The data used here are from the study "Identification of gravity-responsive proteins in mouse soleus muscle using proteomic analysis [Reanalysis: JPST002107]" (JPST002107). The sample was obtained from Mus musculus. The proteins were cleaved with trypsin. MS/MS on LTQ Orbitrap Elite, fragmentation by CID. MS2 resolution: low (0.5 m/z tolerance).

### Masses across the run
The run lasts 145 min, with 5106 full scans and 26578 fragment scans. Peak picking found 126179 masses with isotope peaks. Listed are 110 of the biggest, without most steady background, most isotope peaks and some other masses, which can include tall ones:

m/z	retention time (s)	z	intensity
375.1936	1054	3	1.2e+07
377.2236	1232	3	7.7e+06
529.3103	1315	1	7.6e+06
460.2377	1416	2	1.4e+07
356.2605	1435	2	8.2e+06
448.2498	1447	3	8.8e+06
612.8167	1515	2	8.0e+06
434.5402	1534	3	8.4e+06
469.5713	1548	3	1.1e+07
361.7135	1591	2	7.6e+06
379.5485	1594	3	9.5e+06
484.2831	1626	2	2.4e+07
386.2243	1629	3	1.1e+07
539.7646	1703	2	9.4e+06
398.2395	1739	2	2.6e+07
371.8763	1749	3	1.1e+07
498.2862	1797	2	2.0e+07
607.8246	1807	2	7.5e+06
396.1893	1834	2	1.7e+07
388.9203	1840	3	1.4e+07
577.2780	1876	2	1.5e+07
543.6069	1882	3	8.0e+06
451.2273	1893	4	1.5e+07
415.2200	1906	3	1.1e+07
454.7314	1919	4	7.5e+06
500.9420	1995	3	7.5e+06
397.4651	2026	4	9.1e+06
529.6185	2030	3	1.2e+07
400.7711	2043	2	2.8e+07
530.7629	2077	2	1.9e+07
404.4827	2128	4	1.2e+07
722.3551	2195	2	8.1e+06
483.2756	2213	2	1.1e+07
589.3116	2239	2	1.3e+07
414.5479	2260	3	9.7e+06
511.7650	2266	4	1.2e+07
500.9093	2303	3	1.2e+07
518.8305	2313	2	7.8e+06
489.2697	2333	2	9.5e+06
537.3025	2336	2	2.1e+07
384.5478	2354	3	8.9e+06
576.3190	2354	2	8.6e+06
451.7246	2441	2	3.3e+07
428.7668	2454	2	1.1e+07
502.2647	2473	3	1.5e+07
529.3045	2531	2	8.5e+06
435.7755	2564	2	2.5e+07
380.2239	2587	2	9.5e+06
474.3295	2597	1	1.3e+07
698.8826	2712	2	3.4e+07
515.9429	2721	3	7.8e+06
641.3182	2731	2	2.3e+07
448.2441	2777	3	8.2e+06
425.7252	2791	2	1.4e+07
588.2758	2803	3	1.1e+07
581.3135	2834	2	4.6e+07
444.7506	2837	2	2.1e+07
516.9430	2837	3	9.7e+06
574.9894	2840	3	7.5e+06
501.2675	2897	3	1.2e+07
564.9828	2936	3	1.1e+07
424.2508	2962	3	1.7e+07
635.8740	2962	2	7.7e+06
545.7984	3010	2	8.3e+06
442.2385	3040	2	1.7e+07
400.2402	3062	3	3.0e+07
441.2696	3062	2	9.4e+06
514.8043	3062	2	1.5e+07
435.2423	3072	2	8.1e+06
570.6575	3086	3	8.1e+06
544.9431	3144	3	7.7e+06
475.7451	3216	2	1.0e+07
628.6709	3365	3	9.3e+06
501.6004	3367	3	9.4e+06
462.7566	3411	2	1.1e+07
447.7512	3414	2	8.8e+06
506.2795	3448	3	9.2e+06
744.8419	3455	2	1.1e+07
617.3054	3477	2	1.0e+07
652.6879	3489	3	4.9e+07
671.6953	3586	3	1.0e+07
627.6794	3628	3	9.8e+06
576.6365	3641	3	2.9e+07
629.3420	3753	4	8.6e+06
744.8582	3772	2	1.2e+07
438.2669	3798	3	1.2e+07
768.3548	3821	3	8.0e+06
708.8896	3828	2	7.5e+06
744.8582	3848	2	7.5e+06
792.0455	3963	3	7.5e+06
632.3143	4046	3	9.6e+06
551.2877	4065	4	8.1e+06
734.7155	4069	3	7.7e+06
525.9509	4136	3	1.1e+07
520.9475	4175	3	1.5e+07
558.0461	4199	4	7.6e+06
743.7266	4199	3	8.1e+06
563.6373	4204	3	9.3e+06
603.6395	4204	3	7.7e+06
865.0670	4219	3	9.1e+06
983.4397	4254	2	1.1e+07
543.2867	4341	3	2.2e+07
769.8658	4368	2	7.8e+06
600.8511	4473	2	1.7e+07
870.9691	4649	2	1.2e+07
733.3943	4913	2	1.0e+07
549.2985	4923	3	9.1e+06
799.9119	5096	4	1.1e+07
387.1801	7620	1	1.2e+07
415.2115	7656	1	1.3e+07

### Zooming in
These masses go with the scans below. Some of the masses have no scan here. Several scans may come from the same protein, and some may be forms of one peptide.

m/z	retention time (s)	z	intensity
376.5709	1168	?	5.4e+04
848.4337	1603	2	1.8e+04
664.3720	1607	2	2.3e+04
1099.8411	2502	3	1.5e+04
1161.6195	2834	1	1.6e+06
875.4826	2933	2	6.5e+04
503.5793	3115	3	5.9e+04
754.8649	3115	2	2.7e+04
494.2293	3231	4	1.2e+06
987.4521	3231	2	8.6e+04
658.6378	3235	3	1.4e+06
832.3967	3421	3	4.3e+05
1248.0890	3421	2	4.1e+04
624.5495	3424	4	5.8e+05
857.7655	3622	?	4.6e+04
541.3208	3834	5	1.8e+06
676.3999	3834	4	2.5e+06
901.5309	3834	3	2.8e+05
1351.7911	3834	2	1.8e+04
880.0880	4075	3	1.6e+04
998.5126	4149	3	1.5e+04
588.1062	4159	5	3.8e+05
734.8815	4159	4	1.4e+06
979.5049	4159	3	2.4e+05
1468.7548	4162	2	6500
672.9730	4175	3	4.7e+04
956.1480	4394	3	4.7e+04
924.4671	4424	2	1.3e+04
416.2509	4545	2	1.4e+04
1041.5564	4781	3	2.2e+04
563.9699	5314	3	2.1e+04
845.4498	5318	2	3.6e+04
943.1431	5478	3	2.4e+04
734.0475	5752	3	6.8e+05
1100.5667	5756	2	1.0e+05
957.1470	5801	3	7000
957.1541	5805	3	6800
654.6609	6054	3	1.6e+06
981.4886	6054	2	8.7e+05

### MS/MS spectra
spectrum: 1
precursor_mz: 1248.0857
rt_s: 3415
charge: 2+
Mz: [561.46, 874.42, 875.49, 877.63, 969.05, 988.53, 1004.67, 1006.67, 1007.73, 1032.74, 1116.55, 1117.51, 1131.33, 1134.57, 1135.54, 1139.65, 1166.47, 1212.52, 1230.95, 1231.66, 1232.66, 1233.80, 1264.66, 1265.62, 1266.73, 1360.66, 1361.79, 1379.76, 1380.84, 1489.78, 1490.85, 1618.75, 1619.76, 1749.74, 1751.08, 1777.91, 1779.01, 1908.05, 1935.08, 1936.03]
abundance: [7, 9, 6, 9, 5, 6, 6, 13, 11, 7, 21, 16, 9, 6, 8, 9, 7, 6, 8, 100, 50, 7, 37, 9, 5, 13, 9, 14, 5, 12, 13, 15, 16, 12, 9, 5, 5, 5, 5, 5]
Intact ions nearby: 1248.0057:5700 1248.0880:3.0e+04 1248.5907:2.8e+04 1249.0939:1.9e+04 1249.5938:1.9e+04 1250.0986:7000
Interpreted peaks: 877.63 -> y8 | 1006.67 -> y9 | 1135.54 -> y10 | 1264.66 -> y11 | 1379.76 -> y12 | 1777.91 -> y15 | 1004.67 -> y17 2+ | 1134.57 -> y19 2+ | 874.42 -> b7 | 1116.55 -> b9 | 1231.66 -> b10 | 1360.66 -> b11 | 1489.78 -> b12 | 1618.75 -> b13 | 1749.74 -> b14 | 1935.08 -> b16 | 1032.74 -> b17 2+ | 1139.65 -> b19 2+ | 988.53 -> y9-H2O | 1007.73 -> y9 isotope | 1117.51 -> b9 isotope | 1232.66 -> b10 isotope | 1265.62 -> y11 isotope | 1361.79 -> b11 isotope | 1380.84 -> y12 isotope | 1619.76 -> b13 isotope | 1779.01 -> y15 isotope | 1936.03 -> b16 isotope
Sequences that fit:
- VKEMTERLEDEEEMNAELTAK | 99%

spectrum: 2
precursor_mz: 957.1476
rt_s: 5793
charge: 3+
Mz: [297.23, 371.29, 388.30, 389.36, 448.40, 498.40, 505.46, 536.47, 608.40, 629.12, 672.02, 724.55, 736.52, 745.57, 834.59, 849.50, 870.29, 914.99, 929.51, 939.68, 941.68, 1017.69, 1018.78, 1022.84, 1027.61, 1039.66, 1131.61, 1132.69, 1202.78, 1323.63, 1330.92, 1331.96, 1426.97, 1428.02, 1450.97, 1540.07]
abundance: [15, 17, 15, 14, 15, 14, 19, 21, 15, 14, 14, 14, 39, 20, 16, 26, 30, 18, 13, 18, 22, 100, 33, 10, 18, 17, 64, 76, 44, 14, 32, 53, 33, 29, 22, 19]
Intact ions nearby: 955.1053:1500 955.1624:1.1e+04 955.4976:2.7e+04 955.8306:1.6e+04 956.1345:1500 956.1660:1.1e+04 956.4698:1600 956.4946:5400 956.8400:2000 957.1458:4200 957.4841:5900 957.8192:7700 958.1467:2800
Interpreted peaks: 536.47 -> y5 | 736.52 -> y7 | 849.50 -> y8 | 1017.69 -> y10 | 1131.61 -> y11 | 1202.78 -> y12 | 1330.92 -> y13 | 941.68 -> b9 | 1426.97 -> b13 | 1540.07 -> b14 | 870.29 -> b16 2+ | 371.29 -> y4-H2O | 1018.78 -> y10 isotope | 1428.02 -> b13 isotope
Sequences that fit:
- DQTPGK[Carbamyl]GTLEDQIIQANPALEAFGNAK | 15%
- [Carbamyl]-DQTPGKGTLEDQIIQANPALEAFGNAK | 10%
Too few site-determining ions to place the modification firmly.

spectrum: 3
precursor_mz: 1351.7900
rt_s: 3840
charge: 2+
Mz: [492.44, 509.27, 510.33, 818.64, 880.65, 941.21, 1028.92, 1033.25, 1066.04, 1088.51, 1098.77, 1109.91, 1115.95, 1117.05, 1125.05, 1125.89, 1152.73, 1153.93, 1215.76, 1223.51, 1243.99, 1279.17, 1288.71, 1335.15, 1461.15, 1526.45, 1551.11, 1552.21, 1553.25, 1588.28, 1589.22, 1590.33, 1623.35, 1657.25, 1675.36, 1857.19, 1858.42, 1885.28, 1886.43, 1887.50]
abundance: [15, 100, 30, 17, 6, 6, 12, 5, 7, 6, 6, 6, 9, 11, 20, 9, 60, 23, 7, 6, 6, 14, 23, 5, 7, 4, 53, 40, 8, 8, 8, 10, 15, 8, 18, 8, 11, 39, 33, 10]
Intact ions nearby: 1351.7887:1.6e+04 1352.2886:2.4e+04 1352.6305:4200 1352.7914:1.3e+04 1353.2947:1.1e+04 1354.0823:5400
Interpreted peaks: 509.27 -> y4 | 818.64 -> y7 | 1028.92 -> y9 | 1115.95 -> y10 | 1243.99 -> y11 | 1551.11 -> y14 | 1152.73 -> b11 | 1588.28 -> b15 | 1675.36 -> b16 | 1885.28 -> b18 | 1279.17 -> b24 2+ | 492.44 -> y4-NH3 | 1098.77 -> y10-NH3 | 1657.25 -> b16-H2O | 1125.05 -> a11 | 1857.19 -> a18 | 510.33 -> y4 isotope | 1552.21 -> y14 isotope | 1589.22 -> b15 isotope | 1886.43 -> b18 isotope
Sequences that fit:
- SKRPIPISTTAPPIQSPLPVIPHQK | 90%

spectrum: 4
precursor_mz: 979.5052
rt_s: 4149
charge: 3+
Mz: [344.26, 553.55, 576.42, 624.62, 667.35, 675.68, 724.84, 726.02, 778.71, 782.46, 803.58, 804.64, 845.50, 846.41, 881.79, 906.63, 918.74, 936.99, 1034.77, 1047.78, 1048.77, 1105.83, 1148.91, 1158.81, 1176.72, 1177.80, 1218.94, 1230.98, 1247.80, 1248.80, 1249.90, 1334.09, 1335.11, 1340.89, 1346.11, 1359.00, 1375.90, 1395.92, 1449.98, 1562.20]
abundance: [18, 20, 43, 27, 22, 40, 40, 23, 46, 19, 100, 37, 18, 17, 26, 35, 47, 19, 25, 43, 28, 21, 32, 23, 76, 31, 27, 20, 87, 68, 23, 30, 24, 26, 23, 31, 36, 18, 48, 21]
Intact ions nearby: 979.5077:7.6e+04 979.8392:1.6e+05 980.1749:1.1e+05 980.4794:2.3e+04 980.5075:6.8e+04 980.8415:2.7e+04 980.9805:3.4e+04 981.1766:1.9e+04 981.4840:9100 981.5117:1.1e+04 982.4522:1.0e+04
Interpreted peaks: 576.42 -> y5 | 675.68 -> y6 | 803.58 -> y7 | 918.74 -> y8 | 1047.78 -> y9 | 1176.72 -> y10 | 1247.80 -> y11 | 1375.90 -> y12 | 1148.91 -> y20 2+ | 778.71 -> b7 | 906.63 -> b8 | 1034.77 -> b9 | 1105.83 -> b10 | 1218.94 -> b11 | 1334.09 -> b12 | 667.35 -> b12 2+ | 724.84 -> b13 2+ | 1562.20 -> b14 | 845.50 -> b15 2+ | 1158.81 -> y10-H2O | 553.55 -> b10 2+ or b5-NH3 | 624.62 -> b6-NH3 or y11 2+ | 1395.92 -> b25 2+ or y25-H2O 2+ | 804.64 -> y7 isotope | 1048.77 -> y9 isotope | 1177.80 -> y10 isotope | 1335.11 -> b12 isotope
Sequences that fit:
- KALQEAHQQALDDLQAEEDKVNTLTK | 99%

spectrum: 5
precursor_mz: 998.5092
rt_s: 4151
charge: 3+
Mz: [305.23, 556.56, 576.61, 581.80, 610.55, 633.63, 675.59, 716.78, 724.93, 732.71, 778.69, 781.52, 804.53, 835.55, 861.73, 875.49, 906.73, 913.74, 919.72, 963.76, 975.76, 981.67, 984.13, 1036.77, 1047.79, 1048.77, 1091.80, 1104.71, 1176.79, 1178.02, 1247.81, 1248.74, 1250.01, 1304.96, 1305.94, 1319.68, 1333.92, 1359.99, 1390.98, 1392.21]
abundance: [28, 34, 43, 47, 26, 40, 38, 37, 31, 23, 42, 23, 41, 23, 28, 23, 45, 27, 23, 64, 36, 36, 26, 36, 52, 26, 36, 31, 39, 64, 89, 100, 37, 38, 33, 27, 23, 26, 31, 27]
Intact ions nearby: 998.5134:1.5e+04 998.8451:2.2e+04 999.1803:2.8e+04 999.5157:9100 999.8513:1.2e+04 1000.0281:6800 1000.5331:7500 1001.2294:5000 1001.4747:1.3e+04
Interpreted peaks: 576.61 -> y5 | 675.59 -> y6 | 1047.79 -> y9 | 1176.79 -> y10 | 1247.81 -> y11 | 1248.74 -> y22 2+ | 835.55 -> b7 | 963.76 -> b8 | 1091.80 -> b9 | 1390.98 -> b12 | 610.55 -> b5-NH3 | 1048.77 -> y9 isotope
Sequences that fit:
- [Carbamidomethyl]-KALQEAHQQALDDLQAEEDKVNTLTK | 20%
- KALQEAHQQALDDLQAEEDK[Carbamidomethyl]VNTLTK | 5%
Too few site-determining ions to place the modification firmly.

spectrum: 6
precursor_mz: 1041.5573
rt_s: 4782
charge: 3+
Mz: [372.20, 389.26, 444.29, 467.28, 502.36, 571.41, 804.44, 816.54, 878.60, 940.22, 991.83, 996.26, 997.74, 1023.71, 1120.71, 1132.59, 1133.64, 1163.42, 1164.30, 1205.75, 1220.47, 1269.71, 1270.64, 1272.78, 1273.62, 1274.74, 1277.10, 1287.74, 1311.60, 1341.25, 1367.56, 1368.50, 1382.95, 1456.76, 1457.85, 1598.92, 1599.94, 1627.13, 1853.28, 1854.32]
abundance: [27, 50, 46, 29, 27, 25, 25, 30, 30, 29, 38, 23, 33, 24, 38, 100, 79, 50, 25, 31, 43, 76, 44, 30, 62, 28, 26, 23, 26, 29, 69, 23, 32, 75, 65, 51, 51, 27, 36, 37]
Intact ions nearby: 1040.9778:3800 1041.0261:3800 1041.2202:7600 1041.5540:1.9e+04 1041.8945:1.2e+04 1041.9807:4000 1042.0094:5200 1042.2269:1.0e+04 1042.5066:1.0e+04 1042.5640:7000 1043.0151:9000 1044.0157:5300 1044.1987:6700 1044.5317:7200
Interpreted peaks: 389.26 -> y3 | 502.36 -> y4 | 1132.59 -> y10 | 1269.71 -> y11 | 1382.95 -> y12 | 1163.42 -> y20 2+ | 1220.47 -> y21 2+ | 1277.10 -> y22 2+ | 1341.25 -> y23 2+ | 571.41 -> b5 | 1311.60 -> b23 2+ | 1367.56 -> b24 2+ | 372.20 -> y3-NH3 | 996.26 -> b17 2+ or y17-H2O 2+ | 1133.64 -> y10 isotope | 1270.64 -> y11 isotope
Sequences that fit:
- LAEQELIETSERVQ[Deamidated]LLHSQNTSLINQK | 30%
- LAEQELIETSER[Deamidated]VQLLHSQNTSLINQK | 15%
- LAEQELIETSERVQLLHSQNTSLINQK isolated at M+1 | 10%
- LAEQELIETSERVQLLHSQN[Deamidated]TSLINQK | 10%

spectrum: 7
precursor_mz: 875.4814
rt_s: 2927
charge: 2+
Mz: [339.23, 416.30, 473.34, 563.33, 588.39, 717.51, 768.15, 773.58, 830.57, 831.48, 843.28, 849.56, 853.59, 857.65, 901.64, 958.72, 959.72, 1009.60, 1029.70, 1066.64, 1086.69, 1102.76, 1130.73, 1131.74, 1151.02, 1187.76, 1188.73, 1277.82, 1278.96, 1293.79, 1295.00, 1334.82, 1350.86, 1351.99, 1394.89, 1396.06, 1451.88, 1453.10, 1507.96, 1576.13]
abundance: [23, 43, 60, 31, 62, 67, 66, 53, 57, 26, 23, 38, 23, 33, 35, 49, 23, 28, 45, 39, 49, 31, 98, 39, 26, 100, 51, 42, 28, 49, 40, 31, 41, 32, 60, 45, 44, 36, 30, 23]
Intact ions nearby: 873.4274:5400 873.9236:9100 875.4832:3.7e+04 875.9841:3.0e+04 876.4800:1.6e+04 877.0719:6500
Interpreted peaks: 473.34 -> y3 | 588.39 -> y4 | 717.51 -> y5 | 830.57 -> y6 | 958.72 -> y7 | 1086.69 -> y8 | 1187.76 -> y9 | 1350.86 -> y10 | 1451.88 -> y11 | 563.33 -> b5 | 1277.82 -> b11 | 1576.13 -> b13 | 831.48 -> y6 isotope | 959.72 -> y7 isotope | 1188.73 -> y9 isotope | 1278.96 -> b11 isotope | 1351.99 -> y10 isotope
Sequences that fit:
- GKLTYTQQLEDLK[Carbamidomethyl]R | 30%
- GK[Carbamidomethyl]LTYTQQLEDLKR | 20%
- [Carbamidomethyl]-GKLTYTQQLEDLKR | 15%
- GKLTYTQQLED[Carbamidomethyl]LKR | 10%
Too few site-determining ions to place the modification firmly.

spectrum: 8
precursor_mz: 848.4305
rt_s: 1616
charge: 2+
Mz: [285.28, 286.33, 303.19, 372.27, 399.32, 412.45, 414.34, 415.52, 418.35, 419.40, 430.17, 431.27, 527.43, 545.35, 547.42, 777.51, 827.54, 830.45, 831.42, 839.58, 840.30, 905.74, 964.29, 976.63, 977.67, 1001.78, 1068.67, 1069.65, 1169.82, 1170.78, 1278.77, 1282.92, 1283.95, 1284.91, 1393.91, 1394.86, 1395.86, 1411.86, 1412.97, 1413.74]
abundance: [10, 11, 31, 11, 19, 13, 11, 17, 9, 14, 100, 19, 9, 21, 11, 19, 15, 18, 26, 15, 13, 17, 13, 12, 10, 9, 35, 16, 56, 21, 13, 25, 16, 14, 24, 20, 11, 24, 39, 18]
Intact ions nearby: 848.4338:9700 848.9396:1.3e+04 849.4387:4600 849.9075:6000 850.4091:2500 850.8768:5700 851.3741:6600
Interpreted peaks: 303.19 -> y2 | 418.35 -> y3 | 547.42 -> y4 | 777.51 -> y6 | 905.74 -> y7 | 1068.67 -> y8 | 1169.82 -> y9 | 1282.92 -> y10 | 1411.86 -> y11 | 285.28 -> b2 | 414.34 -> b3 | 527.43 -> b4 | 1278.77 -> b10 | 1393.91 -> b11 | 286.33 -> y2-NH3 | 839.58 -> precursor-H2O 2+ | 1069.65 -> y8 isotope | 1170.78 -> y9 isotope | 1283.95 -> y10 isotope | 1394.86 -> b11 isotope
Sequences that fit:
- [Carbamyl]-IKELTYQTEEDRK | 60%
- IK[Carbamyl]ELTYQTEEDRK | 25%
Too few site-determining ions to place the modification firmly.

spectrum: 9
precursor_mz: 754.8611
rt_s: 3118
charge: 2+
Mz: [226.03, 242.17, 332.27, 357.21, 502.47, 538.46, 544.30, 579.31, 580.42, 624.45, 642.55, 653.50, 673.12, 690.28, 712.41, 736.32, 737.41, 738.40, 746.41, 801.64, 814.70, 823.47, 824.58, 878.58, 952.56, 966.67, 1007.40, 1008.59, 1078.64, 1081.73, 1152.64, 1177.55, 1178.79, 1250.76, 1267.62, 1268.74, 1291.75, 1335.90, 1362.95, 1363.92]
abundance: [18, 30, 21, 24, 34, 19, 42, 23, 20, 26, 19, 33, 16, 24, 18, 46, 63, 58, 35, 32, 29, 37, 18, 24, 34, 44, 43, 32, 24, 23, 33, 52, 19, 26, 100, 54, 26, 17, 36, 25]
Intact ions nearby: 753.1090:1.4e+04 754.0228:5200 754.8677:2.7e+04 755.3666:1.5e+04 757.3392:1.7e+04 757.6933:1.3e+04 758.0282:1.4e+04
Interpreted peaks: 332.27 -> y3 | 502.47 -> y5 | 801.64 -> y8 | 952.56 -> y9 | 1081.73 -> y10 | 1152.64 -> y11 | 1267.62 -> y12 | 242.17 -> b2 | 357.21 -> b3 | 878.58 -> b8 | 1007.40 -> b9 | 1078.64 -> b10 | 1177.55 -> b11 | 1291.75 -> b12 | 712.41 -> y7-H2O | 1250.76 -> y12-NH3 | 690.28 -> b6-H2O | 1008.59 -> b9 isotope | 1268.74 -> y12 isotope
Sequences that fit:
- LQDAEEAVEAVNAK with a sodium ion in place of a proton (+21.982 Da) (unlocalised) | 90%

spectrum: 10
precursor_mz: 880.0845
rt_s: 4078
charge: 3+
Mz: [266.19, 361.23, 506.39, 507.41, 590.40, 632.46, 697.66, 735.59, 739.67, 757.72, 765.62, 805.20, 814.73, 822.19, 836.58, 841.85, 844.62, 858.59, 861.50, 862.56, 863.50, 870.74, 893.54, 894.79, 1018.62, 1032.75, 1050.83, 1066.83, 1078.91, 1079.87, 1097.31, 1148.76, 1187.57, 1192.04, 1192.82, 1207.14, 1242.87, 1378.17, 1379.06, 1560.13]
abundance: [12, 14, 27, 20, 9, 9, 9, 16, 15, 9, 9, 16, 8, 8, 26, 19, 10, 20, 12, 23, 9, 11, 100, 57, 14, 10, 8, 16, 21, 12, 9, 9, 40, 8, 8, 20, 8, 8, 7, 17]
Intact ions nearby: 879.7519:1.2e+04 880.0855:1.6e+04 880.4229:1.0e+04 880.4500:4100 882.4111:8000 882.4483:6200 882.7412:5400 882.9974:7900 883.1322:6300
Interpreted peaks: 506.39 -> y4 | 735.59 -> y6 | 836.58 -> y7 | 893.54 -> y8 | 1192.82 -> y10 | 632.46 -> y11 2+ | 1066.83 -> y18 2+ | 266.19 -> b2 | 858.59 -> b7 | 1018.62 -> b8 | 822.19 -> b21 3+
Sequences that fit:
- HQIQSYTC[Carbamidomethyl]EIDALK[Carboxymethyl]GTNDSLMR | 75%

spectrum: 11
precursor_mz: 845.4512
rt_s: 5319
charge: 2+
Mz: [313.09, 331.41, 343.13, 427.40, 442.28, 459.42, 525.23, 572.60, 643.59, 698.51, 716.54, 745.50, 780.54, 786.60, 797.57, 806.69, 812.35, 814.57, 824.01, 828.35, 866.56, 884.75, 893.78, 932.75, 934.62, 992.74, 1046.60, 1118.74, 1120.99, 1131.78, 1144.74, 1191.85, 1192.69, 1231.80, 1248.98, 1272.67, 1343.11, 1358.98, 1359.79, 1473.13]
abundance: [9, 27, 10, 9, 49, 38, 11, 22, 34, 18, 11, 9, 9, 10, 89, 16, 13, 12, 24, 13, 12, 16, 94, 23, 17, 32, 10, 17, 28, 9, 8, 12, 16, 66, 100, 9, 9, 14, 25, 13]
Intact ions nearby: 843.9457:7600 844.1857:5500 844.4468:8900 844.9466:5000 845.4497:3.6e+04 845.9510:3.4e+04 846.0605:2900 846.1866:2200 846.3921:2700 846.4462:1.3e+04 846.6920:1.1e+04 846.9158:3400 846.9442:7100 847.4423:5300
Interpreted peaks: 331.41 -> y3 | 459.42 -> y5 | 572.60 -> y6 | 643.59 -> y7 | 806.69 -> y8 | 893.78 -> y9 | 992.74 -> y10 | 1120.99 -> y11 | 1248.98 -> y12 | 442.28 -> b4 | 698.51 -> b6 | 797.57 -> b7 | 1118.74 -> b10 | 1231.80 -> b11 | 1359.79 -> b13 | 786.60 -> y15-H2O 2+ | 780.54 -> b7-NH3 | 866.56 -> b8-H2O
Sequences that fit:
- [Carbamyl]-GQNVQQVSYAIGALAK | 90%

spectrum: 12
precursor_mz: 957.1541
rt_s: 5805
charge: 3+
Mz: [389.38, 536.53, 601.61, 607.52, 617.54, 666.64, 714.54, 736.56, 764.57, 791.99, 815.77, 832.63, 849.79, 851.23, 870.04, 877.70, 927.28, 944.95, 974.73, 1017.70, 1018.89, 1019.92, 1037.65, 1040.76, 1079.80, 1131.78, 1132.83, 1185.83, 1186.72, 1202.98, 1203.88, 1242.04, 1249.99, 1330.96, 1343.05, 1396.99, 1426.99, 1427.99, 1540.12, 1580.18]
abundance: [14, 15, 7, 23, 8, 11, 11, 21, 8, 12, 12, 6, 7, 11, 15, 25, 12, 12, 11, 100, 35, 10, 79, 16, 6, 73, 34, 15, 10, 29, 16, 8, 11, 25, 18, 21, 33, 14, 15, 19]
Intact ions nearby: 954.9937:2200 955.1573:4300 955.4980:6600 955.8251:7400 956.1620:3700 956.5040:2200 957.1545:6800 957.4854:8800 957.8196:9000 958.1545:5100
Interpreted peaks: 389.38 -> y4 | 536.53 -> y5 | 607.52 -> y6 | 736.56 -> y7 | 849.79 -> y8 | 1017.70 -> y10 | 1131.78 -> y11 | 1202.98 -> y12 | 1330.96 -> y13 | 1242.04 -> y24 2+ | 1426.99 -> b13 | 1540.12 -> b14 | 870.04 -> b16 2+ | 927.28 -> b17 2+ | 832.63 -> y8-NH3 | 1185.83 -> b11 or y12-NH3 | 1018.89 -> y10 isotope | 1132.83 -> y11 isotope | 1203.88 -> y12 isotope | 1427.99 -> b13 isotope
Sequences that fit:
- [Carbamyl]-DQTPGKGTLEDQIIQANPALEAFGNAK | 15%
- DQTPGK[Carbamyl]GTLEDQIIQANPALEAFGNAK | 10%
Too few site-determining ions to place the modification firmly.

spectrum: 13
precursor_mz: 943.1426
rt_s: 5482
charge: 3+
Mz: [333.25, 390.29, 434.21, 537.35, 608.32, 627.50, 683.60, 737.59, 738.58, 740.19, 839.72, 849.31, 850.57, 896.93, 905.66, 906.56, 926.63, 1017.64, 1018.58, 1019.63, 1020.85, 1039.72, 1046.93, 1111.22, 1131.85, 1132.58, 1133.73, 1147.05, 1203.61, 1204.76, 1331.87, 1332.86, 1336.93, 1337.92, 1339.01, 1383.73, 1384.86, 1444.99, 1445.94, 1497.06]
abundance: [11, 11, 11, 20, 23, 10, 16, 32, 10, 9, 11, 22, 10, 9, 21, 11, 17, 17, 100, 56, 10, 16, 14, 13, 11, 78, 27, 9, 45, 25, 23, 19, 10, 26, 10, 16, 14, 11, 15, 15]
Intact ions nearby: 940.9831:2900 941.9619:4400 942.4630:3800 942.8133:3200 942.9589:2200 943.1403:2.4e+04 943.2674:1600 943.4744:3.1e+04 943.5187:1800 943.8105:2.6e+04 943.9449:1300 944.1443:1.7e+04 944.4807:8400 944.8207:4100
Interpreted peaks: 333.25 -> y3 | 390.29 -> y4 | 537.35 -> y5 | 608.32 -> y6 | 737.59 -> y7 | 850.57 -> y8 | 1018.58 -> y10 | 1132.58 -> y11 | 1203.61 -> y12 | 627.50 -> b6 | 1383.73 -> b13 | 905.66 -> b17 2+ | 683.60 -> b13-H2O 2+ | 839.72 -> b16-H2O 2+ | 738.58 -> y7 isotope | 1019.63 -> y10 isotope | 1133.73 -> y11 isotope | 1204.76 -> y12 isotope | 1384.86 -> b13 isotope
Sequences that fit:
- DQTPGKGTLEDQIIQANPALEAFGN[Deamidated]AK | 85%

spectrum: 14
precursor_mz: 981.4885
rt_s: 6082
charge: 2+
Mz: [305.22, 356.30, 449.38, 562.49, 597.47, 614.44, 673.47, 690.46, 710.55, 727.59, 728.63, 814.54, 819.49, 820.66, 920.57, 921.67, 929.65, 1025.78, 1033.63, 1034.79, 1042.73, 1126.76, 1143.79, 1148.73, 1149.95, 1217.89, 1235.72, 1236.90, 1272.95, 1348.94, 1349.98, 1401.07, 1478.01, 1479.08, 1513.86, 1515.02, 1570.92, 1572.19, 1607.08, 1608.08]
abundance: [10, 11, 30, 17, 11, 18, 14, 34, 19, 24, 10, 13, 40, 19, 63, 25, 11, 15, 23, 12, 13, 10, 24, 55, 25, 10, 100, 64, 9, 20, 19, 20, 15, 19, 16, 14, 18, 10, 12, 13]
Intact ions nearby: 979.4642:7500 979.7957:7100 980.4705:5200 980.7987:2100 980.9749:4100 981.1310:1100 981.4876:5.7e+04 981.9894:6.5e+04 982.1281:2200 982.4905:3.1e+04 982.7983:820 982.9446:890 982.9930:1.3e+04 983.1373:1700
Interpreted peaks: 305.22 -> y3 | 449.38 -> y5 | 562.49 -> y6 | 690.46 -> y7 | 819.49 -> y8 | 920.57 -> y9 | 1033.63 -> y10 | 1148.73 -> y11 | 1235.72 -> y12 | 1348.94 -> y13 | 1478.01 -> y14 | 1607.08 -> y15 | 356.30 -> b3 | 614.44 -> b5 | 727.59 -> b6 | 814.54 -> b7 | 929.65 -> b8 | 1042.73 -> b9 | 1143.79 -> b10 | 1272.95 -> b11 | 1513.86 -> b13 | 1570.92 -> b14 | 673.47 -> y7-NH3 | 1217.89 -> y12-H2O | 597.47 -> b5-NH3 | 710.55 -> b6-NH3 | 1126.76 -> b10-NH3 | 728.63 -> b6 isotope | 820.66 -> y8 isotope | 921.67 -> y9 isotope | 1034.79 -> y10 isotope | 1236.90 -> y12 isotope | 1349.98 -> y13 isotope | 1515.02 -> b13 isotope | 1608.08 -> y15 isotope
Sequences that fit:
- NLQEEISDLTEQLGSTGK | 99%

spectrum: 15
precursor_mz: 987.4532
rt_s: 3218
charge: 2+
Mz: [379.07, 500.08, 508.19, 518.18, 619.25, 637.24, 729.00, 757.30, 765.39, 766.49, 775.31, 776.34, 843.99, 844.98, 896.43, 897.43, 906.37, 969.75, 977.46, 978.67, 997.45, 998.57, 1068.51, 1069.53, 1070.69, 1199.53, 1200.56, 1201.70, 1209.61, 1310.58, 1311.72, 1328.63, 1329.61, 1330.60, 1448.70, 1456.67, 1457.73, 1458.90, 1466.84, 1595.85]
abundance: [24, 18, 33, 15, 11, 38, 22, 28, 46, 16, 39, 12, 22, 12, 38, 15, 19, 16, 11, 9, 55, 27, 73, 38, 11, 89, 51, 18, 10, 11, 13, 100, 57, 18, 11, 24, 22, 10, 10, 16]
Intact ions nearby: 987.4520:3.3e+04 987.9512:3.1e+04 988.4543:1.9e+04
Interpreted peaks: 379.07 -> y3 | 508.19 -> y4 | 637.24 -> y5 | 765.39 -> y6 | 896.43 -> y7 | 997.45 -> y8 | 1068.51 -> y9 | 1199.53 -> y10 | 1328.63 -> y11 | 1456.67 -> y12 | 729.00 -> y12 2+ | 843.99 -> y14 2+ | 518.18 -> b5 | 775.31 -> b7 | 906.37 -> b8 | 977.46 -> b9 | 1209.61 -> b11 | 619.25 -> y5-H2O | 1310.58 -> y11-H2O | 500.08 -> b5-H2O | 757.30 -> b7-H2O | 1448.70 -> b13-H2O | 766.49 -> y6 isotope | 776.34 -> b7 isotope | 897.43 -> y7 isotope | 998.57 -> y8 isotope | 1069.53 -> y9 isotope | 1200.56 -> y10 isotope | 1329.61 -> y11 isotope | 1457.73 -> y12 isotope
Sequences that fit:
- SAETEKEMATMKEEFGR | 99%

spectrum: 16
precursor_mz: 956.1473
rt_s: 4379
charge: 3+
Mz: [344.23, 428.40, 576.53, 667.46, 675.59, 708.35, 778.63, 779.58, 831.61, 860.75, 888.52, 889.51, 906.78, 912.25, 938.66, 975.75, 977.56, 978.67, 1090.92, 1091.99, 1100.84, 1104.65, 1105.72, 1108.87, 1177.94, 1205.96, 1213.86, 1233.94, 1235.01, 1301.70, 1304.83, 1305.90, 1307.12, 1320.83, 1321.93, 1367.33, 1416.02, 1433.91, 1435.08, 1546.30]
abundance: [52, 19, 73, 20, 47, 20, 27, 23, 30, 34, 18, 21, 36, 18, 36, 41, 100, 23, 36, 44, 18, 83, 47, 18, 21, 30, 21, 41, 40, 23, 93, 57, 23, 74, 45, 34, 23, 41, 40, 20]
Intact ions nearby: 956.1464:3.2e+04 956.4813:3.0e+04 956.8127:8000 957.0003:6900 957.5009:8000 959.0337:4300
Interpreted peaks: 576.53 -> y5 | 675.59 -> y6 | 831.61 -> y14 2+ | 1177.94 -> y20 2+ | 778.63 -> b7 | 906.78 -> b8 | 977.56 -> b9 | 1090.92 -> b10 | 1205.96 -> b11 | 1320.83 -> b12 | 888.52 -> b8-H2O | 1416.02 -> b13-H2O or y12-H2O | 1433.91 -> y12 or b13 | 978.67 -> b9 isotope | 1321.93 -> b12 isotope
Sequences that fit:
- ALQEAHQQALDDLQAEEDK[Carboxymethyl]VNTLTK | 65%

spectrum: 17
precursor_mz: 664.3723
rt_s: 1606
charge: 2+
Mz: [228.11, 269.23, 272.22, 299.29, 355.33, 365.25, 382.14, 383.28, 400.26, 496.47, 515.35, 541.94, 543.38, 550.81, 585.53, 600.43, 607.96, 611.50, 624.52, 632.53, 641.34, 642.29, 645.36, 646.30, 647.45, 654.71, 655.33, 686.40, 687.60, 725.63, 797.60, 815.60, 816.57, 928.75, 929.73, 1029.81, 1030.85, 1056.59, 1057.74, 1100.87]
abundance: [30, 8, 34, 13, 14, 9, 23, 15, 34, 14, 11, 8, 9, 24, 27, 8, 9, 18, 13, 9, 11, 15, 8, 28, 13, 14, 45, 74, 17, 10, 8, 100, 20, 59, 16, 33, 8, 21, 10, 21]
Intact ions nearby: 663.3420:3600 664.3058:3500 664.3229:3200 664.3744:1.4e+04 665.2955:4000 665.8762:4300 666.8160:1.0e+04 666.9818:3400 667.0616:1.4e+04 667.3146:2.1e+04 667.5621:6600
Interpreted peaks: 272.22 -> y2 | 585.53 -> y4 | 686.40 -> y5 | 815.60 -> y6 | 928.75 -> y7 | 1029.81 -> y8 | 515.35 -> y8 2+ | 1100.87 -> y9 | 550.81 -> y9 2+ | 607.96 -> y10 2+ | 228.11 -> b2 | 299.29 -> b3 | 642.29 -> b6 | 1056.59 -> b9 | 496.47 -> b5-NH3 | 624.52 -> b6-H2O | 382.14 -> b4-H2O or y3-H2O | 400.26 -> y3 or b4 | 655.33 -> precursor-H2O 2+ | 816.57 -> y6 isotope | 929.73 -> y7 isotope | 1030.85 -> y8 isotope | 1057.74 -> b9 isotope
Sequences that fit:
- INATLETK[Carbamidomethyl]QPR | 75%

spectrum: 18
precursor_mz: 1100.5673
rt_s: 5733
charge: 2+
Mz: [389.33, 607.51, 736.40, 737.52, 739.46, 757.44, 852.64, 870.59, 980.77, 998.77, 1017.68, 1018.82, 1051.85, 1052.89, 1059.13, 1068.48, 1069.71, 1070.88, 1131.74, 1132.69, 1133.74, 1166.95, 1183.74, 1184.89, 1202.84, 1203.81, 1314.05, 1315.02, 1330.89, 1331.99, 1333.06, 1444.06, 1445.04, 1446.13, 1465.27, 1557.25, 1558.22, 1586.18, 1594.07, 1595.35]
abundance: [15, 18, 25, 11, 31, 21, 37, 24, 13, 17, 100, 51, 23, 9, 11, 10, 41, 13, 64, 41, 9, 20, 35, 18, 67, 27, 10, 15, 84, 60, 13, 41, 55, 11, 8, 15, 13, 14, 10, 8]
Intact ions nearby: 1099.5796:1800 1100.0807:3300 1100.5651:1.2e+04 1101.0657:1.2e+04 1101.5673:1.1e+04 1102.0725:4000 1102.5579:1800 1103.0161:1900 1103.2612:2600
Interpreted peaks: 389.33 -> y4 | 607.51 -> y6 | 736.40 -> y7 | 1017.68 -> y10 | 1131.74 -> y11 | 1202.84 -> y12 | 1330.89 -> y13 | 1444.06 -> y14 | 757.44 -> b7 | 870.59 -> b8 | 998.77 -> b9 | 1069.71 -> b10 | 1183.74 -> b11 | 1594.07 -> b15 | 739.46 -> b7-H2O | 852.64 -> b8-H2O | 980.77 -> b9-H2O | 1051.85 -> b10-H2O | 737.52 -> y7 isotope | 1018.82 -> y10 isotope | 1052.89 -> b10-H2O isotope | 1070.88 -> b10 isotope | 1132.69 -> y11 isotope | 1184.89 -> b11 isotope | 1203.81 -> y12 isotope | 1331.99 -> y13 isotope
Sequences that fit:
- GTLEDQIIQANPALEAFGNAK | 90%

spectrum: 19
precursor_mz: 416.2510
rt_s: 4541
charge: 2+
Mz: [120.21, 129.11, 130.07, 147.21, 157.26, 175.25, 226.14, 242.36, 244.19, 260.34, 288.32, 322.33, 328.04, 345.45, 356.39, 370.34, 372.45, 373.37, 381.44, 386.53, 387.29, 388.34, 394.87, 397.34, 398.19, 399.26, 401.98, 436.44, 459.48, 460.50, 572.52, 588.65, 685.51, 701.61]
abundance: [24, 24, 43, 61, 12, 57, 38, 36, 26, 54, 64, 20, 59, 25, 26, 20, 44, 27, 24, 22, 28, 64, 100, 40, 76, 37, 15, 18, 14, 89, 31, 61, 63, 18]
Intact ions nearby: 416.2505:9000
Interpreted peaks: 147.21 -> y1 | 260.34 -> y2 | 460.50 -> y4 | 588.65 -> y5 | 701.61 -> y6 | 244.19 -> b2 | 372.45 -> b3 | 459.48 -> b4 | 572.52 -> b5 | 685.51 -> b6 | 129.11 -> y1-H2O | 242.36 -> y2-H2O | 356.39 -> y3-NH3
Sequences that fit:
- [Carbamyl]-SLQSLLK | 90%

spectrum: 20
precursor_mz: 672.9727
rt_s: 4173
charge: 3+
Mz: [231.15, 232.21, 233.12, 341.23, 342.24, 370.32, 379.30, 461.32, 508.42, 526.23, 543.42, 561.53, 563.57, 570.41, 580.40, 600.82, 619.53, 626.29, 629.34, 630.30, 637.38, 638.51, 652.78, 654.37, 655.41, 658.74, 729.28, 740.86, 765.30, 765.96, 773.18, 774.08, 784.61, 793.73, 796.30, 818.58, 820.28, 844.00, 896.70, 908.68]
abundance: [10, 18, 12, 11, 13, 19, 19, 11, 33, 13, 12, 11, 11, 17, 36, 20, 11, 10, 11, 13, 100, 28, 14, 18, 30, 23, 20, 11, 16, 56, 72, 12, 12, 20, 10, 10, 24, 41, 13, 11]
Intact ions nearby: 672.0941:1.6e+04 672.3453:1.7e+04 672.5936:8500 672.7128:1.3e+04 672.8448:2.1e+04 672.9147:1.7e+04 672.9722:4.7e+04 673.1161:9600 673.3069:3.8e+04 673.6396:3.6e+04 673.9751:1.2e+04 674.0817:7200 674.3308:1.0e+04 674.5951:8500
Compared with scan 15, this peptide measures about 43.00 Da heavier. The peaks in common include that scan's y3, y4, y5, y6, y7, y12 2+ and y14 2+. Shifted by that mass: scan 15's b7 to 818.58.
Interpreted peaks: 232.21 -> y2 | 379.30 -> y3 | 508.42 -> y4 | 637.38 -> y5 | 765.30 -> y6 | 896.70 -> y7 | 729.28 -> y12 2+ | 793.73 -> y13 2+ | 844.00 -> y14 2+ | 908.68 -> y15 2+ | 818.58 -> b7 | 561.53 -> b10 2+ | 820.28 -> b14 2+ | 638.51 -> y5 isotope
Sequences that fit:
- [Carbamyl]-SAETEKEMATMKEEFGR | 80%

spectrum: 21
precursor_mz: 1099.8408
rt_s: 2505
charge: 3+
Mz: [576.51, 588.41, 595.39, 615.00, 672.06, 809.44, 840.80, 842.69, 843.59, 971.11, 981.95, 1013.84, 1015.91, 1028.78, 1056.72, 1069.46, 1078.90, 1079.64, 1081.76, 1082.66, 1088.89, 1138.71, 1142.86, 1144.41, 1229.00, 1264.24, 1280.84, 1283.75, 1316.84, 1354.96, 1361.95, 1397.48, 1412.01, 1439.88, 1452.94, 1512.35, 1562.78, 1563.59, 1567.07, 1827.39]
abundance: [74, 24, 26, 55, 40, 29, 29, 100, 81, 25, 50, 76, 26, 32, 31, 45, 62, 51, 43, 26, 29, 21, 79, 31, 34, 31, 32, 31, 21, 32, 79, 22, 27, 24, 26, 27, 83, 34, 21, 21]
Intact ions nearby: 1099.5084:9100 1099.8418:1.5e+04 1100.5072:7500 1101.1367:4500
Interpreted peaks: 576.51 -> y4 | 842.69 -> y6 | 672.06 -> y10 2+ | 1013.84 -> b9 | 1412.01 -> b24 2+ | 1142.86 -> b10 or y18 2+
Sequences that fit:
- DLTLSTRPEEGC[Carbamidomethyl]SLHEEDTQRHETYHR isolated at M+1 | 40%
- DLTLSTRPEEGC[Carbamidomethyl]SLHEEDTQ[Deamidated]RHETYHR | 5%
A deamidated peptide is hard to tell from a heavier isotope of the unmodified one.

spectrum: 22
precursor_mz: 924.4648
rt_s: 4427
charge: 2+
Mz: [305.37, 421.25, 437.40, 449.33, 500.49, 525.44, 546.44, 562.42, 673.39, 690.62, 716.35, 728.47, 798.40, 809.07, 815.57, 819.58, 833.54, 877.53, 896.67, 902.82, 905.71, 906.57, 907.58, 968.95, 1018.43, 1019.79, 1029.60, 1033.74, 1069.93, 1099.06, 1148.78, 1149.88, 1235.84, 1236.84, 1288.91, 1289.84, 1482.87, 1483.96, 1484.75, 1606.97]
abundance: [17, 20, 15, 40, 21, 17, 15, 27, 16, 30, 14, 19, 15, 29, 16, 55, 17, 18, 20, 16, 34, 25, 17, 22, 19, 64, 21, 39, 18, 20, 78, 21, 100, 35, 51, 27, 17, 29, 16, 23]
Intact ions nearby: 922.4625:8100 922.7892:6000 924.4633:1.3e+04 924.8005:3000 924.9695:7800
Compared with scan 14, this peptide measures about 114.05 Da lighter. Recurring here: that scan's y5, y6, y7, y8, y10, y11, y12 and y15. Moved by the same mass: that scan's b5 to 500.49 (b4 here), b8 to 815.57 (b7 here), b10 to 1029.60 (b9 here).
Interpreted peaks: 305.37 -> y3 | 449.33 -> y5 | 562.42 -> y6 | 690.62 -> y7 | 819.58 -> y8 | 1033.74 -> y10 | 1148.78 -> y11 | 1235.84 -> y12 | 1606.97 -> y15 | 500.49 -> b4 | 815.57 -> b7 | 1029.60 -> b9 | 673.39 -> y7-NH3 | 798.40 -> b7-NH3 | 1149.88 -> y11 isotope | 1236.84 -> y12 isotope
Sequences that fit:
- LQEEISDLTEQLGSTGK | 99%

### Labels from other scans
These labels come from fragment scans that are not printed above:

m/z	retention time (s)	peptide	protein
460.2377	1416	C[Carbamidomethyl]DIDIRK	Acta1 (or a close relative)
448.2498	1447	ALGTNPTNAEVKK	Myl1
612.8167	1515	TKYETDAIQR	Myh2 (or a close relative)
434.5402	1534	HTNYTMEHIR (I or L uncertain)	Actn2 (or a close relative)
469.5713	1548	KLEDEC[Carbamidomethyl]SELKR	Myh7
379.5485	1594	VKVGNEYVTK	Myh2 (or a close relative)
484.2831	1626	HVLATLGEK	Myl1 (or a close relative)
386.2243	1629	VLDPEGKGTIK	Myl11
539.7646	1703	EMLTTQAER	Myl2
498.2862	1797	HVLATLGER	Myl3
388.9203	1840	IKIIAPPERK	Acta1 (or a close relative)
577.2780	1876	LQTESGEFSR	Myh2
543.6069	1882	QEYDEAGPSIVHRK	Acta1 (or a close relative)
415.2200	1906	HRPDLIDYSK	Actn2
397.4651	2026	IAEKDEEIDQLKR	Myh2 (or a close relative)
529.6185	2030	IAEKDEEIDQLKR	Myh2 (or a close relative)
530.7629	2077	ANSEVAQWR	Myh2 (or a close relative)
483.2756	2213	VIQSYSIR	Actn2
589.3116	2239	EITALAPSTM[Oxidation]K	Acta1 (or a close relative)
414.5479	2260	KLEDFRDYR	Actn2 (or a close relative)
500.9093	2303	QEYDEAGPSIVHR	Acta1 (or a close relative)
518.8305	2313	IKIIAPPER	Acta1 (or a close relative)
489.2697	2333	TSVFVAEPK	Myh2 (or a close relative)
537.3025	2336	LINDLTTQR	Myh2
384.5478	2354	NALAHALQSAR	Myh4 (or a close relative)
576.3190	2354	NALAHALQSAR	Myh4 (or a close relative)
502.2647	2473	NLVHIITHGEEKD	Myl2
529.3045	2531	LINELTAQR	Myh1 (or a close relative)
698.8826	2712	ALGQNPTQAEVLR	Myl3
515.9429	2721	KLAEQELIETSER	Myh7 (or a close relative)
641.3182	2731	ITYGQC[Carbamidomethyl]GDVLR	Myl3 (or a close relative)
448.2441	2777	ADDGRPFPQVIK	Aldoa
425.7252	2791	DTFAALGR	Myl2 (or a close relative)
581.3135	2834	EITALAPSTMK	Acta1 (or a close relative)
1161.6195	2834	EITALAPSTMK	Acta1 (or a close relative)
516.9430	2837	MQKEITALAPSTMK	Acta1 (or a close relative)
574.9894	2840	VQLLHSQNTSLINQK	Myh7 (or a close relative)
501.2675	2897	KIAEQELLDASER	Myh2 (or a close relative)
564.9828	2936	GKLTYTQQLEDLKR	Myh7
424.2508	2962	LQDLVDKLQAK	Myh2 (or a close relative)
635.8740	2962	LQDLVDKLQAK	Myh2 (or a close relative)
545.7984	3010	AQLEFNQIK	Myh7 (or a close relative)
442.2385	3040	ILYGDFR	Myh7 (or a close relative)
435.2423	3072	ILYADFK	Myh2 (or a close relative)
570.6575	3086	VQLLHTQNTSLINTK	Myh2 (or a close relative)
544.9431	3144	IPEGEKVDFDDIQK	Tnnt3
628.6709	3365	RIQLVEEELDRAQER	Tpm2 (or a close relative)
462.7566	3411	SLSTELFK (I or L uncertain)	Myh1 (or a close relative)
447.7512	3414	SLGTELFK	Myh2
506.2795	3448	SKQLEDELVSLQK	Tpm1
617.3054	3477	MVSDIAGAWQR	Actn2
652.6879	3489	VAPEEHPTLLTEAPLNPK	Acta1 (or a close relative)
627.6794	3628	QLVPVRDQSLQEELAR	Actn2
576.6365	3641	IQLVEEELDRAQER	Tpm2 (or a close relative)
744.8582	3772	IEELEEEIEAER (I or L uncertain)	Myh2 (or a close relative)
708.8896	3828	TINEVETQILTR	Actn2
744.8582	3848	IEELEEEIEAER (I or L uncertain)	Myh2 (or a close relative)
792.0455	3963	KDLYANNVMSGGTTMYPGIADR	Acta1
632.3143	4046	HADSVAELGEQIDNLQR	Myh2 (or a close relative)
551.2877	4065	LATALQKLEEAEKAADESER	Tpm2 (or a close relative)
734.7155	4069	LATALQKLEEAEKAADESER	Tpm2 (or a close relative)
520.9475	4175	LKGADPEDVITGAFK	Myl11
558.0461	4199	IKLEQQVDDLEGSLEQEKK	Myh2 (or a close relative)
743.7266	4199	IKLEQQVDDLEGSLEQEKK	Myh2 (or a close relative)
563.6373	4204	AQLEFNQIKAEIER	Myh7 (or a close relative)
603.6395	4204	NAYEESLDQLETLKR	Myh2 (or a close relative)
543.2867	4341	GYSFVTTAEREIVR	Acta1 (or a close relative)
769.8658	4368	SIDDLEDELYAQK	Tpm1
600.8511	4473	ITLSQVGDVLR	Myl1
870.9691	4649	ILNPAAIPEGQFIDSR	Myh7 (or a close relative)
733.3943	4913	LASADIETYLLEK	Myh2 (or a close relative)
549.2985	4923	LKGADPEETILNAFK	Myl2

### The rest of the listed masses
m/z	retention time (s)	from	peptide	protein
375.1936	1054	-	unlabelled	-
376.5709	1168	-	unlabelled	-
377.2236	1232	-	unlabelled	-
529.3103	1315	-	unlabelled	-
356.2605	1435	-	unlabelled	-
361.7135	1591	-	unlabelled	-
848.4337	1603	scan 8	[Carbamyl]-IKELTYQTEEDRK (site uncertain)	Myh7
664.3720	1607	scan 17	INATLETK[Carbamidomethyl]QPR (uncertain)	Myh7 (or a close relative), if the peptide is right
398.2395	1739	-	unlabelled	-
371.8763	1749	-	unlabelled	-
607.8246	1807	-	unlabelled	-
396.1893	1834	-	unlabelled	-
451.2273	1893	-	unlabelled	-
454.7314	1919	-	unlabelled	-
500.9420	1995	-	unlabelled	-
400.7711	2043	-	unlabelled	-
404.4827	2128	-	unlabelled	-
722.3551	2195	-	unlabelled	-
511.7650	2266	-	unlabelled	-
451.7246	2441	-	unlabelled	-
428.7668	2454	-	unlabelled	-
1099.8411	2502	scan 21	DLTLSTRPEEGC[Carbamidomethyl]SLHEEDTQRHETYHR isolated at M+1 (only a guess)	Tcap, if the peptide is right
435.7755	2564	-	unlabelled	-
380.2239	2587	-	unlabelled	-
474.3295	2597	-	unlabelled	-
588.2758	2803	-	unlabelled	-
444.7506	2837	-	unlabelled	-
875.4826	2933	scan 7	GKLTYTQQLEDLK[Carbamidomethyl]R (only a guess)	Myh7, if the peptide is right
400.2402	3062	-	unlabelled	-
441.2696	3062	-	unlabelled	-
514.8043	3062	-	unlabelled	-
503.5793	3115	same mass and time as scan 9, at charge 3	LQDAEEAVEAVNAK, carrying a sodium ion in place of a proton (+21.982 Da) at an undetermined site	Myh7 (or a close relative)
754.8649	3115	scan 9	LQDAEEAVEAVNAK with a sodium ion in place of a proton (+21.982 Da) (unlocalised)	Myh7 (or a close relative)
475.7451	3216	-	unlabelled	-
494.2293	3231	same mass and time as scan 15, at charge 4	SAETEKEMATMKEEFGR	Myh7
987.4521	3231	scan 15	SAETEKEMATMKEEFGR	Myh7
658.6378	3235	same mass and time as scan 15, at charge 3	SAETEKEMATMKEEFGR	Myh7
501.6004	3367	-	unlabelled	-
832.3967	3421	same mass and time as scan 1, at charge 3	VKEMTERLEDEEEMNAELTAK	Myh7 (or a close relative)
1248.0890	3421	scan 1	VKEMTERLEDEEEMNAELTAK	Myh7 (or a close relative)
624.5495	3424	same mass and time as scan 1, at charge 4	VKEMTERLEDEEEMNAELTAK	Myh7 (or a close relative)
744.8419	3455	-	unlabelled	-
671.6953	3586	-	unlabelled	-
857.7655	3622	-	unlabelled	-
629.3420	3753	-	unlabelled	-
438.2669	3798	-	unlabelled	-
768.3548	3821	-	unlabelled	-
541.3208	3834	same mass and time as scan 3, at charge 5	SKRPIPISTTAPPIQSPLPVIPHQK	Ldb3
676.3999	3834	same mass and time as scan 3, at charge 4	SKRPIPISTTAPPIQSPLPVIPHQK	Ldb3
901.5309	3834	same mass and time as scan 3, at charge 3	SKRPIPISTTAPPIQSPLPVIPHQK	Ldb3
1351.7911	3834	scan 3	SKRPIPISTTAPPIQSPLPVIPHQK	Ldb3
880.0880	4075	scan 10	HQIQSYTC[Carbamidomethyl]EIDALK[Carboxymethyl]GTNDSLMR (uncertain)	Des, if the peptide is right
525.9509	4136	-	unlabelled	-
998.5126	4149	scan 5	[Carbamidomethyl]-KALQEAHQQALDDLQAEEDKVNTLTK (only a guess)	Myh7 (or a close relative), if the peptide is right
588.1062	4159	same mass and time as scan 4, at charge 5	KALQEAHQQALDDLQAEEDKVNTLTK	Myh7 (or a close relative)
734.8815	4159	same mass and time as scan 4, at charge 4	KALQEAHQQALDDLQAEEDKVNTLTK	Myh7 (or a close relative)
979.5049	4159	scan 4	KALQEAHQQALDDLQAEEDKVNTLTK	Myh7 (or a close relative)
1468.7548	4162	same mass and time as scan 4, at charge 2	KALQEAHQQALDDLQAEEDKVNTLTK	Myh7 (or a close relative)
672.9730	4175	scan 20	[Carbamyl]-SAETEKEMATMKEEFGR (uncertain)	Myh7, if the peptide is right
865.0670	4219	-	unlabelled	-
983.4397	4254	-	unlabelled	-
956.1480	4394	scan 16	ALQEAHQQALDDLQAEEDK[Carboxymethyl]VNTLTK (uncertain)	Myh7 (or a close relative), if the peptide is right
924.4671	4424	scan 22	LQEEISDLTEQLGSTGK	Myh7
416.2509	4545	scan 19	[Carbamyl]-SLQSLLK	Myh7
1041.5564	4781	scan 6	LAEQELIETSERVQ[Deamidated]LLHSQNTSLINQK (only a guess)	Myh7 (or a close relative), if the peptide is right
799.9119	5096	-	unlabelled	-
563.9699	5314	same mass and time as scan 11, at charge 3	[Carbamyl]-GQNVQQVSYAIGALAK	Myh7
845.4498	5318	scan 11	[Carbamyl]-GQNVQQVSYAIGALAK	Myh7
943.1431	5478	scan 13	DQTPGKGTLEDQIIQANPALEAFGN[Deamidated]AK	Myh7
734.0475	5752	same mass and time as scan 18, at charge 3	GTLEDQIIQANPALEAFGNAK	Myh7 (or a close relative)
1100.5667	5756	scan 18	GTLEDQIIQANPALEAFGNAK	Myh7 (or a close relative)
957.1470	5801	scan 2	DQTPGK[Carbamyl]GTLEDQIIQANPALEAFGNAK (only a guess)	Myh7, if the peptide is right
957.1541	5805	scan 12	[Carbamyl]-DQTPGKGTLEDQIIQANPALEAFGNAK (only a guess)	Myh7, if the peptide is right
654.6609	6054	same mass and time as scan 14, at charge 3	NLQEEISDLTEQLGSTGK	Myh7
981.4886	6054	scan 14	NLQEEISDLTEQLGSTGK	Myh7
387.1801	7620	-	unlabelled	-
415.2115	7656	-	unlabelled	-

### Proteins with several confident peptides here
- Scans 1, 4, 8, 9, 11, 13, 14, 15, 18, 19 and 22: 11 peptides of Myosin-7 (Myh7, Q91Z83). These scans cover residues 208-234, 414-429, 842-858, 919-939, 997-1022, 1397-1410, 1504-1521, 1645-1651 and 1847-1859 of its 1935 residues. 4 of the peptides could also come from a close relative. Scans 2, 5, 6, 7, 12, 16, 17 and 20 may belong here too.